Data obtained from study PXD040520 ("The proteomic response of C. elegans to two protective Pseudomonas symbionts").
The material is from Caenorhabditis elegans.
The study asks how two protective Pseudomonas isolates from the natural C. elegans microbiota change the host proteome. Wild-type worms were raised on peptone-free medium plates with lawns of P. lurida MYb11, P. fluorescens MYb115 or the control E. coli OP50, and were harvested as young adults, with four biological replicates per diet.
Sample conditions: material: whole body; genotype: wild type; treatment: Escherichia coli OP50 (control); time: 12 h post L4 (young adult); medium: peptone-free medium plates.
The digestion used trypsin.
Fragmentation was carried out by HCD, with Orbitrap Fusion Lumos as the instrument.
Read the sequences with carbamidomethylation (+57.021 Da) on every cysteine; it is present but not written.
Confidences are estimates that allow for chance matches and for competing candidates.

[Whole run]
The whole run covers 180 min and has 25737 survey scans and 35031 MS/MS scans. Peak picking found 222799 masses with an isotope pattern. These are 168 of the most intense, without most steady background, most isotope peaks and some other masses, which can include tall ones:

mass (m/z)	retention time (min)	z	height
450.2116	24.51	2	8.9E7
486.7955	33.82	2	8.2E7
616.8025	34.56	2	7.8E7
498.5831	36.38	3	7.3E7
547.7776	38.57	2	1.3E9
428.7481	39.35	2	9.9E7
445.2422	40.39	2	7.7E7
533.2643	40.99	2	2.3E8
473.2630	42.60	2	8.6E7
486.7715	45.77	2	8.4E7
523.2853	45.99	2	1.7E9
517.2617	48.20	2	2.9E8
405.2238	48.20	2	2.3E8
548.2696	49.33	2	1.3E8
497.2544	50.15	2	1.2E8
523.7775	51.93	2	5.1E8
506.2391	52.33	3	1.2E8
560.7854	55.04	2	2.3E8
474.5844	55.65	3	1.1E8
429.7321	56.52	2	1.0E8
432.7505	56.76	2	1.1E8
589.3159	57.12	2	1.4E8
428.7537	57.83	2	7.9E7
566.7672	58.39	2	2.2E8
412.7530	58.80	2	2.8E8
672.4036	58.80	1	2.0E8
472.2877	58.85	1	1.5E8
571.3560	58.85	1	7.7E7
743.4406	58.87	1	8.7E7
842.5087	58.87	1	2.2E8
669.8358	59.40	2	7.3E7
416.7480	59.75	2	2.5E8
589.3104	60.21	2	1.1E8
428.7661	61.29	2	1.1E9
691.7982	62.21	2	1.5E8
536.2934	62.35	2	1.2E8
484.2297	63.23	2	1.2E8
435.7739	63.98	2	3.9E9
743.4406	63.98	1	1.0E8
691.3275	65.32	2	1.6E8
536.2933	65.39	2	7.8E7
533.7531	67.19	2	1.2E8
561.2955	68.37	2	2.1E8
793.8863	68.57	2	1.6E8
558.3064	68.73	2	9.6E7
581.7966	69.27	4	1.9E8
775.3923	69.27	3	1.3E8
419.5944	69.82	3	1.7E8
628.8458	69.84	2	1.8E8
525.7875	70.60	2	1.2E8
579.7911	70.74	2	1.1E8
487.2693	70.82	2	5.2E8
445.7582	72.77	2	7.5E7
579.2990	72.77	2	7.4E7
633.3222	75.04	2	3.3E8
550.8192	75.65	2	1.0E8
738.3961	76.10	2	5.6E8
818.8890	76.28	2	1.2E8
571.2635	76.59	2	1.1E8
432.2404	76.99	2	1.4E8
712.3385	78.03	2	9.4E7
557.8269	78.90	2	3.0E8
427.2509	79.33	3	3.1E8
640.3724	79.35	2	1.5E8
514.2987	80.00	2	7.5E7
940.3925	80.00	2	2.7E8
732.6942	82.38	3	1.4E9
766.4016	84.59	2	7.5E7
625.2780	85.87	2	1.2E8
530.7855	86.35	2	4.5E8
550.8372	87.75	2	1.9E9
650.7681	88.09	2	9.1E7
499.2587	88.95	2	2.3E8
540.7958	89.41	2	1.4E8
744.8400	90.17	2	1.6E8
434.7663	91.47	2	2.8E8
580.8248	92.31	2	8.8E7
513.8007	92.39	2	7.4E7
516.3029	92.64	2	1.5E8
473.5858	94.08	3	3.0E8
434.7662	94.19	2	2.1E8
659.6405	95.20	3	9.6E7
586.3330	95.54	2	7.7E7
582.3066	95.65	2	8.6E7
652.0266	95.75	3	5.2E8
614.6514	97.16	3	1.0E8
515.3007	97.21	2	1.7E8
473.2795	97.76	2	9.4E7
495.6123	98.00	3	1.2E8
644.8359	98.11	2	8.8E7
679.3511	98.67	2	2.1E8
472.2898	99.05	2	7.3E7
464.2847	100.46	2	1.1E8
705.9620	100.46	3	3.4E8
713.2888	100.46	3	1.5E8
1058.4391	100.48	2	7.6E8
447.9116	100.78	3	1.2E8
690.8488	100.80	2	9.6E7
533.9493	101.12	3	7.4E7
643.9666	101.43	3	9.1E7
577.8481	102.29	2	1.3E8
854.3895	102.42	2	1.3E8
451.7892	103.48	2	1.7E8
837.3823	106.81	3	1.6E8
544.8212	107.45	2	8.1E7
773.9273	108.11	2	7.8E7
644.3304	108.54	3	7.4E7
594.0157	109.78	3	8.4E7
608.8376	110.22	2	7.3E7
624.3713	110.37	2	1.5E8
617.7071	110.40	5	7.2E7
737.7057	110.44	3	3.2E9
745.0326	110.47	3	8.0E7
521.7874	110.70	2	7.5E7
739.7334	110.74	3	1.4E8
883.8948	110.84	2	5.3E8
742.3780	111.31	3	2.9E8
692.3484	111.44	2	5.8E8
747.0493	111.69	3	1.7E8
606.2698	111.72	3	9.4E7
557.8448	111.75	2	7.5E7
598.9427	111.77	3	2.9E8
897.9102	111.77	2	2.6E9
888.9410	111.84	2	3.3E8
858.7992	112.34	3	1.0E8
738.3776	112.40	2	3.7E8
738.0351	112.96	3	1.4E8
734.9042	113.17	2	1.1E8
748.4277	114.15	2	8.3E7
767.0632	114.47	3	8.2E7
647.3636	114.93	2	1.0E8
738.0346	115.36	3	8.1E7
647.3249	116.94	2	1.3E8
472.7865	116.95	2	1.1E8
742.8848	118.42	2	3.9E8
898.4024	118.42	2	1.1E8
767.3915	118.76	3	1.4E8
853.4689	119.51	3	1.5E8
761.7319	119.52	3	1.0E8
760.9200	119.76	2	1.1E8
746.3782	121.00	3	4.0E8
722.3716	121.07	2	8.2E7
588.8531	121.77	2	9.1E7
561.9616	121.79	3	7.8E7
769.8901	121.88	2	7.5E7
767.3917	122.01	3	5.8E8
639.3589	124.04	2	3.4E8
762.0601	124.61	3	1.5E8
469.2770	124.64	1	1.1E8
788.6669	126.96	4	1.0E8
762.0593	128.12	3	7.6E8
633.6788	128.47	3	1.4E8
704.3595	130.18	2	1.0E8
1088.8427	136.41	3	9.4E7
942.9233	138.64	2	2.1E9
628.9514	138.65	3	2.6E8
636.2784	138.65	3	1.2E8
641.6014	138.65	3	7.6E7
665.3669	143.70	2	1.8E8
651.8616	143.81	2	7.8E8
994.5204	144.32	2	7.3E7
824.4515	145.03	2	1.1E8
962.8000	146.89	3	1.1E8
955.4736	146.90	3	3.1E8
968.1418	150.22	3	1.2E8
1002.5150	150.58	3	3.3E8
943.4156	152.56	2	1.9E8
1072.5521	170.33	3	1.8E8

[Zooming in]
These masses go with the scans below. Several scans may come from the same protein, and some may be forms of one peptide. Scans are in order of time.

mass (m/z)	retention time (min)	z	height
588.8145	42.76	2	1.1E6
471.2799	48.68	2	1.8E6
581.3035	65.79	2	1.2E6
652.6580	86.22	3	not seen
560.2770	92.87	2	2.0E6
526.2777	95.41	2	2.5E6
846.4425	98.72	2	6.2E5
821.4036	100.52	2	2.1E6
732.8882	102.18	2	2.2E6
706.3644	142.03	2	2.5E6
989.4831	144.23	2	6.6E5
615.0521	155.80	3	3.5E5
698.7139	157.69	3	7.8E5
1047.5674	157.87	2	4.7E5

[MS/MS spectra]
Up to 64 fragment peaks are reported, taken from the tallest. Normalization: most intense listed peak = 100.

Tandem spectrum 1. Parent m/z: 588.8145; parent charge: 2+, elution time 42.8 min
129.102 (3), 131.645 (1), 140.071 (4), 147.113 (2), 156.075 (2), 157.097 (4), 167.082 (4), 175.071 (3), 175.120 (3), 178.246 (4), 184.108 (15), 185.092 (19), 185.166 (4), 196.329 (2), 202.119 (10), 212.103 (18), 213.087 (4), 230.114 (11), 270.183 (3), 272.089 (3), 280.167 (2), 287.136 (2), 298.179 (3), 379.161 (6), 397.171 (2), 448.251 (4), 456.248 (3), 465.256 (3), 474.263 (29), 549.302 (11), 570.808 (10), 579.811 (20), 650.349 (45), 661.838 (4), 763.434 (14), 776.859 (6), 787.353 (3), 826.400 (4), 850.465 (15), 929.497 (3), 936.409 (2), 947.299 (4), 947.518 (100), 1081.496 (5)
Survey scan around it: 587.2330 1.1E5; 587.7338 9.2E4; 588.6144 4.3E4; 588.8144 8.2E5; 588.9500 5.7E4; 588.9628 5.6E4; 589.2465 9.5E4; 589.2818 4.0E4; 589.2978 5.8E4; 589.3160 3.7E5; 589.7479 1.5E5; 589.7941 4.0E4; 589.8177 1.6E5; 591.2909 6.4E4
Assignment: QTPSITTTATR (confidence 99%)
Source protein: P-type domain-containing protein (aagr-2, Q21750)
Marked peaks:
157.097	internal-PS-CO
167.082	internal-PS-H2O
175.120	y1
185.092	internal-PS
202.119	a2
212.103	b2-H2O
213.087	b2-NH3
230.114	b2
280.167	internal-PSI-H2O
298.179	internal-PSI
397.171	b4-NH3
448.251	y4
465.256	y9-H2O^2+
474.263	y9^2+
549.302	y5
579.811	prec-H2O^2+
650.349	y6
763.434	y7
850.465	y8
947.518	y9

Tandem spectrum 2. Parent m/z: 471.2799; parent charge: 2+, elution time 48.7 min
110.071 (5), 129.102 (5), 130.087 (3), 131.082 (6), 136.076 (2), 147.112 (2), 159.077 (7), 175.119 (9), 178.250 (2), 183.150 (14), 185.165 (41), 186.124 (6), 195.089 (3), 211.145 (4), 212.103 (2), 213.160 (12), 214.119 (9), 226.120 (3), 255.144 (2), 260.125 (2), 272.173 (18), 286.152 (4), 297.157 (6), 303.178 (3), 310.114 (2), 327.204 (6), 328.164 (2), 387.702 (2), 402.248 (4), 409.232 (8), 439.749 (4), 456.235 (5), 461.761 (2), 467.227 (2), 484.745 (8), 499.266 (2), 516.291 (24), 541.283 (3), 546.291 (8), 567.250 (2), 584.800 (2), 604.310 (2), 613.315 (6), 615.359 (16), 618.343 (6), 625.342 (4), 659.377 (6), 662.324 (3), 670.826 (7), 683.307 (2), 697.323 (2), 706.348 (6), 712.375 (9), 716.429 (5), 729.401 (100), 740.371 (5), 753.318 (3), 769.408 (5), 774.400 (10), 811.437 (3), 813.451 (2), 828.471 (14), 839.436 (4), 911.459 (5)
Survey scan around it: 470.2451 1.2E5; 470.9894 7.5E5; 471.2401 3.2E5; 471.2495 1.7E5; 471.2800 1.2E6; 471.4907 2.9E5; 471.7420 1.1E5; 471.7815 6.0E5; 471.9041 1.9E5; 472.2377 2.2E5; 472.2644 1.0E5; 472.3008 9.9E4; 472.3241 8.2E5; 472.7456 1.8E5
Assignment: LVNVNVQR (confidence 99%)
Source protein: P-type domain-containing protein (aagr-2, Q21750)
Marked peaks:
175.119	y1
185.165	a2
186.124	internal-VN-CO
213.160	b2
214.119	internal-VN
286.152	y2-NH3
303.178	y2
327.204	b3
328.164	internal-NVN
402.248	y3
499.266	y4-NH3
516.291	y4
615.359	y5
712.375	y6-NH3
729.401	y6
811.437	y7-NH3
828.471	y7

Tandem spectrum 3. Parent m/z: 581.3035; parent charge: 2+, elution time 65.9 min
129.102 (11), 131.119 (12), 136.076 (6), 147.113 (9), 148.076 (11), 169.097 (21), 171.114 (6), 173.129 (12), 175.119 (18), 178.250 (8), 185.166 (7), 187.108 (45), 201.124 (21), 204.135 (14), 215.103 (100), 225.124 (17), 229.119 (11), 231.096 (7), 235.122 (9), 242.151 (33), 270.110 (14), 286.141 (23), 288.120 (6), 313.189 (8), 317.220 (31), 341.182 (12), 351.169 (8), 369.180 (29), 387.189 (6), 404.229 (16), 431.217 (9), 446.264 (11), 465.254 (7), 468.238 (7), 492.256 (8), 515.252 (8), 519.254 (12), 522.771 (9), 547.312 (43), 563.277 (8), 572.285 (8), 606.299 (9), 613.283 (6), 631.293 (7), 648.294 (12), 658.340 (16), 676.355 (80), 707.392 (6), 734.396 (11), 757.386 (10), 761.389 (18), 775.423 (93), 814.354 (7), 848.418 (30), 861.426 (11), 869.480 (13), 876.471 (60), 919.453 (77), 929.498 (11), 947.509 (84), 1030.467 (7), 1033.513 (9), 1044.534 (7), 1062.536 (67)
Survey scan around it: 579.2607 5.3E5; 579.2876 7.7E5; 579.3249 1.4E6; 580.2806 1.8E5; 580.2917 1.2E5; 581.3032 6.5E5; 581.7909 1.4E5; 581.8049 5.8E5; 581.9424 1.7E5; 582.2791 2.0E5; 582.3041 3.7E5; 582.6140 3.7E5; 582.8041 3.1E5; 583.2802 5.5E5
Assignment: VDATVETELGK (confidence 99%)
Source protein: Probable protein disulfide-isomerase A4 (C14B9.2, P34329)
Marked peaks:
129.102	y1-H2O
147.113	y1
171.114	internal-LG
173.129	internal-TV-CO
187.108	a2
201.124	internal-TV
204.135	y2
215.103	b2
229.119	internal-VE
270.110	internal-DAT-H2O
286.141	b3
288.120	internal-DAT
317.220	y3
369.180	b4-H2O
387.189	b4
431.217	internal-TVET
446.264	y4
465.254	y9-H2O^2+
522.771	y10-H2O^2+
547.312	y5
658.340	y6-H2O
676.355	y6
775.423	y7
876.471	y8
929.498	y9-H2O
947.509	y9
1044.534	y10-H2O
1062.536	y10

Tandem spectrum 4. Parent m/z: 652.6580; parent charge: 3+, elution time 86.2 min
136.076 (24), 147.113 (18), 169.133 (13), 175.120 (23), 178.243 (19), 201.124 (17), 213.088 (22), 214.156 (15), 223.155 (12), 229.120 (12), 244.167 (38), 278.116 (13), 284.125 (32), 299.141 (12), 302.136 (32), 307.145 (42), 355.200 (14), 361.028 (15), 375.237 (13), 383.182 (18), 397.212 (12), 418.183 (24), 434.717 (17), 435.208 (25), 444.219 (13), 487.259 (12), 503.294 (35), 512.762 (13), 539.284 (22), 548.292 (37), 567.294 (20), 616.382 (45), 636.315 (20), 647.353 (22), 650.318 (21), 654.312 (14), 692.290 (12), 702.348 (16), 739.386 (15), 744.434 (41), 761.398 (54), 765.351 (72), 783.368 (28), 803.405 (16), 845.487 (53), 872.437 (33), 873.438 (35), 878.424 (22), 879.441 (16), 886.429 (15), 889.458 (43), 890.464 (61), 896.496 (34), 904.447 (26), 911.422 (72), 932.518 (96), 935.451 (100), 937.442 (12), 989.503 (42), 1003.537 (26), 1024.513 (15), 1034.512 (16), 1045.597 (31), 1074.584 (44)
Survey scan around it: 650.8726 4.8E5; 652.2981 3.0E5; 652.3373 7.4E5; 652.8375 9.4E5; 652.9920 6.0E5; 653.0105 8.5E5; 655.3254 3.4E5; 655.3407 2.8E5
Assignment: EGKEIYTTVGIDYNEPK (confidence 99%)
Source protein: Propionyl-CoA carboxylase alpha chain, mitochondrial (pcca-1, Q19842)
Marked peaks:
136.076	Imm-Y
147.113	y1
244.167	y2
355.200	y3-H2O
383.182	y6^2+
487.259	y4
539.284	b5-H2O
650.318	y5
702.348	b6-H2O
765.351	y6
783.368	b14-H2O^2+
803.405	b7-H2O
878.424	y7
904.447	b8-H2O
935.451	y8
1034.512	y9
Apparently also in the isolation window: HIQSTSEQLSTQLQSLR, 3+, precursor 652.68. Ions: y1 175.120, y3 375.237, y4 503.294, b5 567.294, y5 616.382, y6 744.434, y7 845.487, b8 911.422, y8 932.518, b9 1024.513

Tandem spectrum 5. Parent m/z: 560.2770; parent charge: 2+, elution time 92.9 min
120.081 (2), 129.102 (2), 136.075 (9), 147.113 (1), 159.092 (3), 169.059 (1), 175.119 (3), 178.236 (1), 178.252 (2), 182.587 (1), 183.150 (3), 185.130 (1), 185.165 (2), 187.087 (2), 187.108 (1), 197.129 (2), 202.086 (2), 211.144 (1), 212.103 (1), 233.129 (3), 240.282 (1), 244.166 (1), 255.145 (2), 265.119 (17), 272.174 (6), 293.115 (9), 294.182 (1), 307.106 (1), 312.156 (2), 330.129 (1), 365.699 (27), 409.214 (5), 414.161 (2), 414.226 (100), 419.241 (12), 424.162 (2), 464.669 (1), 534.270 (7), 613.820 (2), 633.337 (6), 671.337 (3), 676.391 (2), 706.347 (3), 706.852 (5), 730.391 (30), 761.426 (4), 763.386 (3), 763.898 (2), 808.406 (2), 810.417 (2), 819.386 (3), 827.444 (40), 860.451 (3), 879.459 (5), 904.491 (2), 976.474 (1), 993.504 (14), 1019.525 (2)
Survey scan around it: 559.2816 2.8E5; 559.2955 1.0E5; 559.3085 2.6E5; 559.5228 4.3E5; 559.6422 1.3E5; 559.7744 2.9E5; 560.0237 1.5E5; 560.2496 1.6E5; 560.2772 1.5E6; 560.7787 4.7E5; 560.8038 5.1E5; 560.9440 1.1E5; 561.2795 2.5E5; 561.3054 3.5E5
Assignment: YEPPVDFPR (confidence 99%)
Source protein: P-type domain-containing protein (aagr-2, Q21750)
Marked peaks:
120.081	Imm-F
136.075	Imm-Y
175.119	y1
197.129	internal-PV
255.145	y2-NH3
265.119	a2
272.174	y2
293.115	b2
294.182	internal-PPV
312.156	internal-PVD
365.699	y6^2+
414.226	y7^2+
419.241	y3
534.270	y4
633.337	y5
730.391	y6
810.417	y7-NH3
827.444	y7

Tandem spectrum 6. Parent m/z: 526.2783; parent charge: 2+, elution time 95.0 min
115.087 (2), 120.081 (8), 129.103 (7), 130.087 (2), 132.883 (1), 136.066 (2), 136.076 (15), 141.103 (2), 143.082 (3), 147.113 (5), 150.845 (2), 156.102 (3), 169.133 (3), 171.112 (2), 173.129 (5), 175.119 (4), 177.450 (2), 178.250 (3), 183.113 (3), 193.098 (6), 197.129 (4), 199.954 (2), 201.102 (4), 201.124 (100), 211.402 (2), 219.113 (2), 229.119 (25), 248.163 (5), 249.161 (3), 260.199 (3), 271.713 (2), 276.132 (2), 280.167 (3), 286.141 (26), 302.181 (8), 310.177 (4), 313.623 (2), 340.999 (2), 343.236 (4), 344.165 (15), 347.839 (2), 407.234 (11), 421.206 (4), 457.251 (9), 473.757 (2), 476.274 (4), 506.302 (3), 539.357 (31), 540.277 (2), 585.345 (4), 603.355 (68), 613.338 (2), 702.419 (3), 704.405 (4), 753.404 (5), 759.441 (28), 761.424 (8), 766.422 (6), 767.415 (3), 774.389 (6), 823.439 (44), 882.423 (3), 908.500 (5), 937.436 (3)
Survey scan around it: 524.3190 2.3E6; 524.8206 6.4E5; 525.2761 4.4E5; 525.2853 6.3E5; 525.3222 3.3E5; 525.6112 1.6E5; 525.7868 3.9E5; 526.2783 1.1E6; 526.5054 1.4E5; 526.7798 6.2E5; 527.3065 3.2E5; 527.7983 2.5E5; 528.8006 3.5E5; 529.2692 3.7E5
Assignment: DIGYPVM[Oxidation]IK (confidence 99%)
Source protein: Propionyl-CoA carboxylase alpha chain, mitochondrial (pcca-1, Q19842)
Marked peaks:
129.103	y1-H2O
130.087	y1-NH3
136.076	Imm-Y
147.113	y1
169.133	internal-PV-CO
171.112	internal-IG
197.129	internal-PV
201.124	a2
229.119	b2
260.199	y2
286.141	b3
302.181	y5^2+
343.236	y3-CH4SO
344.165	internal-PVM[Oxidation]
407.234	y3
457.251	internal-PVM[Oxidation]I
506.302	y4
539.357	y5-CH4SO
603.355	y5
702.419	y6-CH4SO
759.441	y7-CH4SO
766.422	y6
823.439	y7

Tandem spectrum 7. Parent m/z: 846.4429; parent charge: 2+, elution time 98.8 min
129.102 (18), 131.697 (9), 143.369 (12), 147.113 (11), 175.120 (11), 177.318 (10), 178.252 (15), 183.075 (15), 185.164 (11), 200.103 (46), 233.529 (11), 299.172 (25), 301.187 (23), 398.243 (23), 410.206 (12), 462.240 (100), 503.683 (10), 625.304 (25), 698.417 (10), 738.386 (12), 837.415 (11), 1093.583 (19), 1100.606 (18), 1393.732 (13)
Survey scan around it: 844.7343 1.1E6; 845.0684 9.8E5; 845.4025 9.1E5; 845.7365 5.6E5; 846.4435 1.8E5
Assignment: AQVQTAIQNLYPM[Oxidation]AK (confidence 99%)
Source protein: P-type domain-containing protein (aagr-2, Q21750)
Marked peaks:
129.102	y1-H2O
147.113	y1
183.075	b2-NH3
200.103	b2
299.172	b3
301.187	y3-CH4SO
398.243	y4-CH4SO
410.206	b4-NH3
462.240	y4
625.304	y5
738.386	y6
1093.583	y9
1100.606	y10-CH4SO
1393.732	y12

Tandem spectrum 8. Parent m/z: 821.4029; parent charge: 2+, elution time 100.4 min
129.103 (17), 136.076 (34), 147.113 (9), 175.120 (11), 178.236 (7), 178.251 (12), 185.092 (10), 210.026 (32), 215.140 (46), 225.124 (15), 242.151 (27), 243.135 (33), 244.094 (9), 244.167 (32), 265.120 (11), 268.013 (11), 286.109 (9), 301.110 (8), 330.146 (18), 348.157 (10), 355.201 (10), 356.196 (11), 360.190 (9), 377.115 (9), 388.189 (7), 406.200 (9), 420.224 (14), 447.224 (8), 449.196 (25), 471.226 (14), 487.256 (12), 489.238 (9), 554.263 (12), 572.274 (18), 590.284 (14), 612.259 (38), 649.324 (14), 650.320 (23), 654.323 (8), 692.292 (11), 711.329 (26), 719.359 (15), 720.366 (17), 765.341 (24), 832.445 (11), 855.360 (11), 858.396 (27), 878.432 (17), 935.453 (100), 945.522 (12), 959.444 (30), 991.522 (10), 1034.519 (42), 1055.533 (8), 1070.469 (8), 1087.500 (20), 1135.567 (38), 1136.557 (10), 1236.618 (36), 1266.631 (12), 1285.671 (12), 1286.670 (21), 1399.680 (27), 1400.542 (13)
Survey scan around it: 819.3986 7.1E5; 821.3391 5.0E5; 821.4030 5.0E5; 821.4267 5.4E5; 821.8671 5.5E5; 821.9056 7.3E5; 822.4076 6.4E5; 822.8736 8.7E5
Against scan 4, this peptide measures about 314.16 Da lighter. The peaks in common include scan 4's y1, y2, y4, y5, y6, y7, y8 and y9.
Assignment: EIYTTVGIDYNEPK (confidence 99%)
Source protein: Propionyl-CoA carboxylase alpha chain, mitochondrial (pcca-1, Q19842)
Marked peaks:
129.103	y1-H2O
136.076	Imm-Y
147.113	y1
215.140	a2
225.124	b2-H2O
243.135	b2
244.094	internal-NE
244.167	y2
265.120	internal-YT
355.201	y3-H2O
388.189	b3-H2O
406.200	b3
487.256	y4
489.238	b4-H2O
590.284	b5-H2O
650.320	y5
765.341	y6
878.432	y7
935.453	y8
1034.519	y9
1135.567	y10
1236.618	y11
1399.680	y12

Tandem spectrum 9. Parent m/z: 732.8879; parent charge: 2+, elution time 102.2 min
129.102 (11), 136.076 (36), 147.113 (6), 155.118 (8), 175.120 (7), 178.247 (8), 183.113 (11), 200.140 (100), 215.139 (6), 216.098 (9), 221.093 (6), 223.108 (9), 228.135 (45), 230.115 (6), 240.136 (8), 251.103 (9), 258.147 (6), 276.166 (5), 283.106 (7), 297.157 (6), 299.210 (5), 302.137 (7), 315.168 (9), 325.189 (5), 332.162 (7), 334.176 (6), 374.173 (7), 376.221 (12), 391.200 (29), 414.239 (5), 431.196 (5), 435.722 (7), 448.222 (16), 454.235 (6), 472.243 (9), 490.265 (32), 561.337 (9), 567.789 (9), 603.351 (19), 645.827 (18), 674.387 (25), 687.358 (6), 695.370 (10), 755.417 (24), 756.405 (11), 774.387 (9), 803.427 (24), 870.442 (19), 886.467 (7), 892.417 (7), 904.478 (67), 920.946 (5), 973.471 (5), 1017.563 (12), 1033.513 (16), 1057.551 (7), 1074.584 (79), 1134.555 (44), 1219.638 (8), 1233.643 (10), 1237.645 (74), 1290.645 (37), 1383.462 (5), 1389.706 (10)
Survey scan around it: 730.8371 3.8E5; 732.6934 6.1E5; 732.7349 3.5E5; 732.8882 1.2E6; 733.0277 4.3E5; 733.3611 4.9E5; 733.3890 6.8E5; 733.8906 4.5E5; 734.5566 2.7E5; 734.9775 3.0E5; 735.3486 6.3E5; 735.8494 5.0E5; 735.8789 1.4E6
Assignment: NLYGLTEAINTQK (confidence 99%)
Source protein: P-type domain-containing protein (aagr-2, Q21750)
Marked peaks:
129.102	y1-H2O
136.076	Imm-Y
147.113	y1
200.140	a2
215.139	internal-LT
216.098	internal-NT
221.093	internal-YG
228.135	b2
230.115	internal-TQ
258.147	y2-NH3
302.137	internal-TEA
334.176	internal-LYG
374.173	b3-NH3
376.221	y3
391.200	b3
431.196	b4-NH3
448.222	b4
490.265	y4
603.351	y5
674.387	y6
803.427	y7
886.467	y8-H2O
904.478	y8
1017.563	y9
1057.551	y10-NH3
1074.584	y10
1219.638	y11-H2O
1237.645	y11

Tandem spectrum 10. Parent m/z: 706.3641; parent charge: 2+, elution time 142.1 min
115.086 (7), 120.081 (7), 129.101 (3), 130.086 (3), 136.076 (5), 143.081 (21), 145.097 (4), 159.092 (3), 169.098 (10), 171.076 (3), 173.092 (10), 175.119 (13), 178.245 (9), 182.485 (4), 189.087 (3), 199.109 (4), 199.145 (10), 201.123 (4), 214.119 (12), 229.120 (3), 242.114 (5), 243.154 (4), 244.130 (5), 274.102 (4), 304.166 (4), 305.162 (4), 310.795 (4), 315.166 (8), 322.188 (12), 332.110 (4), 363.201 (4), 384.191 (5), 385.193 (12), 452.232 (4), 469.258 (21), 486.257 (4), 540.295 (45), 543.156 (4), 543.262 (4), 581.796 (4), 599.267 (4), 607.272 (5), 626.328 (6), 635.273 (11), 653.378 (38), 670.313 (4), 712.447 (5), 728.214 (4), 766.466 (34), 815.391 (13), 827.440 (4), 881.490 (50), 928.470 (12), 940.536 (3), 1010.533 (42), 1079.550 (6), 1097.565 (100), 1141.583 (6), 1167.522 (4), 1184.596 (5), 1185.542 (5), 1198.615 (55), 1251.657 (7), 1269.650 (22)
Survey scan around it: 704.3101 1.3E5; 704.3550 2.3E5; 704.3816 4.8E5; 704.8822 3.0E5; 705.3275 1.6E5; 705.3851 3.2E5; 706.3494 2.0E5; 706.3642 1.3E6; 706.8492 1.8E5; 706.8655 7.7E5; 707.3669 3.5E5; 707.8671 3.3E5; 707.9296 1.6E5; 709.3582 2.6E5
Assignment: AAATSEDLLAFFR (confidence 99%)
Source protein: Probable protein disulfide-isomerase A4 (C14B9.2, P34329)
Marked peaks:
115.086	a2
120.081	Imm-F
143.081	b2
145.097	internal-AT-CO
171.076	internal-TS-H2O
173.092	internal-AT
175.119	y1
189.087	internal-TS
201.123	internal-DL-CO
214.119	b3
229.120	internal-DL
244.130	internal-AAT
305.162	y2-NH3
315.166	b4
322.188	y2
332.110	internal-SED
384.191	b5-H2O
452.232	y3-NH3
469.258	y3
540.295	y4
626.328	y11-H2O^2+
653.378	y5
766.466	y6
881.490	y7
1010.533	y8
1079.550	y9-H2O
1097.565	y9
1198.615	y10
1269.650	y11

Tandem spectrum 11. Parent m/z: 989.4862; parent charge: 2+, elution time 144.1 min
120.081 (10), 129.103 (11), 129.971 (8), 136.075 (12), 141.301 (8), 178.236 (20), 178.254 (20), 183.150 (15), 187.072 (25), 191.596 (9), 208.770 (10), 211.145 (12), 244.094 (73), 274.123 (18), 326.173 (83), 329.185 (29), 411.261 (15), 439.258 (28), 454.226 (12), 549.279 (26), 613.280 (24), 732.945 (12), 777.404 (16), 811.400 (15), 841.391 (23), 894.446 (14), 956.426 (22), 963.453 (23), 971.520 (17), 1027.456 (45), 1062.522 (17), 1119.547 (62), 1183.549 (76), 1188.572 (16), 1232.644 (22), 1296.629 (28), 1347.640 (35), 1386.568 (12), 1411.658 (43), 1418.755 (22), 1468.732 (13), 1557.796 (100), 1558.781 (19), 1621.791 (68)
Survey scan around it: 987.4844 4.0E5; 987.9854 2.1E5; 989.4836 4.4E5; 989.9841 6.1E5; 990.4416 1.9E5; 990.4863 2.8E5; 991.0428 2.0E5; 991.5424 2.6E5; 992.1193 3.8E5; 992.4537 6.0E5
Assignment: DAGIPIDIGVADIDYM[Oxidation]QR (confidence 99%)
Source protein: P-type domain-containing protein (aagr-2, Q21750)
Marked peaks:
136.075	Imm-Y
183.150	internal-IP-CO
187.072	b2
211.145	internal-IP
244.094	b3
326.173	internal-PID
439.258	internal-IPID
454.226	b5
549.279	y4-CH4SO
613.280	y4
811.400	y14^2+
841.391	y6
956.426	y7
963.453	y8-CH4SO
1027.456	y8
1062.522	y9-CH4SO
1119.547	y10-CH4SO
1183.549	y10
1232.644	b13-H2O
1296.629	y11
1411.658	y12
1557.796	y14-CH4SO
1621.791	y14

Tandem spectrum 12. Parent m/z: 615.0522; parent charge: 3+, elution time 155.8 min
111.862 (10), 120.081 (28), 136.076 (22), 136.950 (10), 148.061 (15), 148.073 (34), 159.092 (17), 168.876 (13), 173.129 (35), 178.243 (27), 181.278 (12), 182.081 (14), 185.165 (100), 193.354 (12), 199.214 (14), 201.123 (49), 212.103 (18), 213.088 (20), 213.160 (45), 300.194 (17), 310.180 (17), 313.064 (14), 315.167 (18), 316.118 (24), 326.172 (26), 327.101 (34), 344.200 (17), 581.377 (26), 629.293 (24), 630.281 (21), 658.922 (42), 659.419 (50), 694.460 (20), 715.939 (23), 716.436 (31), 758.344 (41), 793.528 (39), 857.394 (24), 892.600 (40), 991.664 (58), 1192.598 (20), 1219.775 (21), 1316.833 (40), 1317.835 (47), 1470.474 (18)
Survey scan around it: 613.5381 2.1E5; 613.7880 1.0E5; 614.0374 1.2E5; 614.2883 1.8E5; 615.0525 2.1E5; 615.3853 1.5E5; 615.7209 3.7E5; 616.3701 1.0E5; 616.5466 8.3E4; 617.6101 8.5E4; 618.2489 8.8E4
Assignment: VLSINPDIVVVLHLIAK (confidence 99%)
Source protein: Innexin (inx-15, O61786)
Marked peaks:
185.165	a2
201.123	y2-NH3
212.103	internal-NP
213.088	internal-PD
213.160	b2
300.194	b3
315.167	internal-SIN
326.172	internal-PDI
581.377	y5
658.922	y12^2+
659.419	y12^2+ iso1
694.460	y6
715.939	y13^2+
716.436	y13^2+ iso1
793.528	y7
892.600	y8
991.664	y9
1219.775	y11
1316.833	y12
1317.835	y12 iso1

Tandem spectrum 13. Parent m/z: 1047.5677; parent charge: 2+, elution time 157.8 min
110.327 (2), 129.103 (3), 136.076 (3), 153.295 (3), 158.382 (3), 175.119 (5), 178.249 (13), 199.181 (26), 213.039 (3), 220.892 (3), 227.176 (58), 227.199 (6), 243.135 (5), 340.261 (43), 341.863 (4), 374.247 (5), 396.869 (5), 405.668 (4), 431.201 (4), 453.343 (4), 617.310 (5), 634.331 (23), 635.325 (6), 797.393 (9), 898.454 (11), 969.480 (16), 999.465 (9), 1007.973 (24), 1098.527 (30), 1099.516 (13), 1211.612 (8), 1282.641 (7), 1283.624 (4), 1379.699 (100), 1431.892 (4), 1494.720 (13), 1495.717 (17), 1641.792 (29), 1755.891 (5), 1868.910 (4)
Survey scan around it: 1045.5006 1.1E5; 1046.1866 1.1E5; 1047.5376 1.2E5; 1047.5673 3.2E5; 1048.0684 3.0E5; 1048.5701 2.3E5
Assignment: LILIFDPAIEATYPSFQR (confidence 99%)
Source protein: P-type domain-containing protein (aagr-2, Q21750)
Marked peaks:
136.076	Imm-Y
175.119	y1
199.181	a2
227.176	b2
243.135	internal-IE
340.261	b3
374.247	internal-LIF
453.343	b4
617.310	y5-NH3
634.331	y5
797.393	y6
898.454	y7
969.480	y8
1098.527	y9
1211.612	y10
1282.641	y11
1379.699	y12
1494.720	y13
1495.717	y13 iso1
1641.792	y14

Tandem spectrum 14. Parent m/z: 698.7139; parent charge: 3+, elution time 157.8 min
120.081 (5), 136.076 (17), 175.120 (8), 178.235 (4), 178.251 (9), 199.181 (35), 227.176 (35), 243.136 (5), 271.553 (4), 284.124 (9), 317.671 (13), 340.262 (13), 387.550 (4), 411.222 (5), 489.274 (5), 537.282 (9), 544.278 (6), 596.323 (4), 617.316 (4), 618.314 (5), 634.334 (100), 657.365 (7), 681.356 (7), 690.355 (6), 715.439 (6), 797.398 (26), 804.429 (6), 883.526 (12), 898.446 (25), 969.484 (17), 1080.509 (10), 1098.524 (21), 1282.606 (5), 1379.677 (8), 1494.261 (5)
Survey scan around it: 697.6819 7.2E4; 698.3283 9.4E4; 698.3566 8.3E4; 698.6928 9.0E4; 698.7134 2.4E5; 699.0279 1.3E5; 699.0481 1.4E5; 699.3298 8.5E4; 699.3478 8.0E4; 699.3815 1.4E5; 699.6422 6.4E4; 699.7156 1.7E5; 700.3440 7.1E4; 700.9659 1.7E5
Same neutral mass as scan 13, at another charge and at about the same time. Recurring here: that scan's b2, b3, y1, y5, y6, y7, y8 and y9.
Assignment: LILIFDPAIEATYPSFQR (confidence 99%)
Source protein: P-type domain-containing protein (aagr-2, Q21750)
Marked peaks:
120.081	Imm-F
136.076	Imm-Y
175.120	y1
199.181	a2
227.176	b2
243.136	internal-IE
284.124	internal-DPA
317.671	y5^2+
340.262	b3
489.274	internal-LIFD
537.282	y4
634.334	y5
681.356	y12-H2O^2+
690.355	y12^2+
715.439	b6
797.398	y6
883.526	b8
898.446	y7
969.484	y8
1080.509	y9-H2O
1098.524	y9

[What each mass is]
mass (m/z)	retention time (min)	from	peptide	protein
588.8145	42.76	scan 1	QTPSITTTATR	aagr-2
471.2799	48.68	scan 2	LVNVNVQR	aagr-2
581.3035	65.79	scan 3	VDATVETELGK	C14B9.2
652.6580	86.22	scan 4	EGKEIYTTVGIDYNEPK	pcca-1
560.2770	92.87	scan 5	YEPPVDFPR	aagr-2
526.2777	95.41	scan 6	DIGYPVM[Oxidation]IK	pcca-1
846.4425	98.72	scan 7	AQVQTAIQNLYPM[Oxidation]AK	aagr-2
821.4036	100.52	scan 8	EIYTTVGIDYNEPK	pcca-1
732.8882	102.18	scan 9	NLYGLTEAINTQK	aagr-2
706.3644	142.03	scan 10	AAATSEDLLAFFR	C14B9.2
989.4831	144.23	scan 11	DAGIPIDIGVADIDYM[Oxidation]QR	aagr-2
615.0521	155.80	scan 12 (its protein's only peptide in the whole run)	VLSINPDIVVVLHLIAK	inx-15 (rests on one peptide)
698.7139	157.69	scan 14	LILIFDPAIEATYPSFQR	aagr-2
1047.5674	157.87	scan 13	LILIFDPAIEATYPSFQR	aagr-2

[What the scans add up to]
- Scans 1, 2, 5, 7, 9, 11, 13 and 14: 7 peptides of P-type domain-containing protein (aagr-2, Q21750). These scans cover residues 112-120, 321-338, 365-382, 397-411, 544-556, 782-792 and 884-891 of its 955 residues.
- Scans 3 and 10: 2 peptides of Probable protein disulfide-isomerase A4 (C14B9.2, P34329). These scans cover residues 89-99 and 347-359 of its 618 residues.
- Scans 4, 6 and 8: 3 peptides of Propionyl-CoA carboxylase alpha chain, mitochondrial (pcca-1, Q19842). These scans cover residues 32-48 and 197-205 of its 724 residues.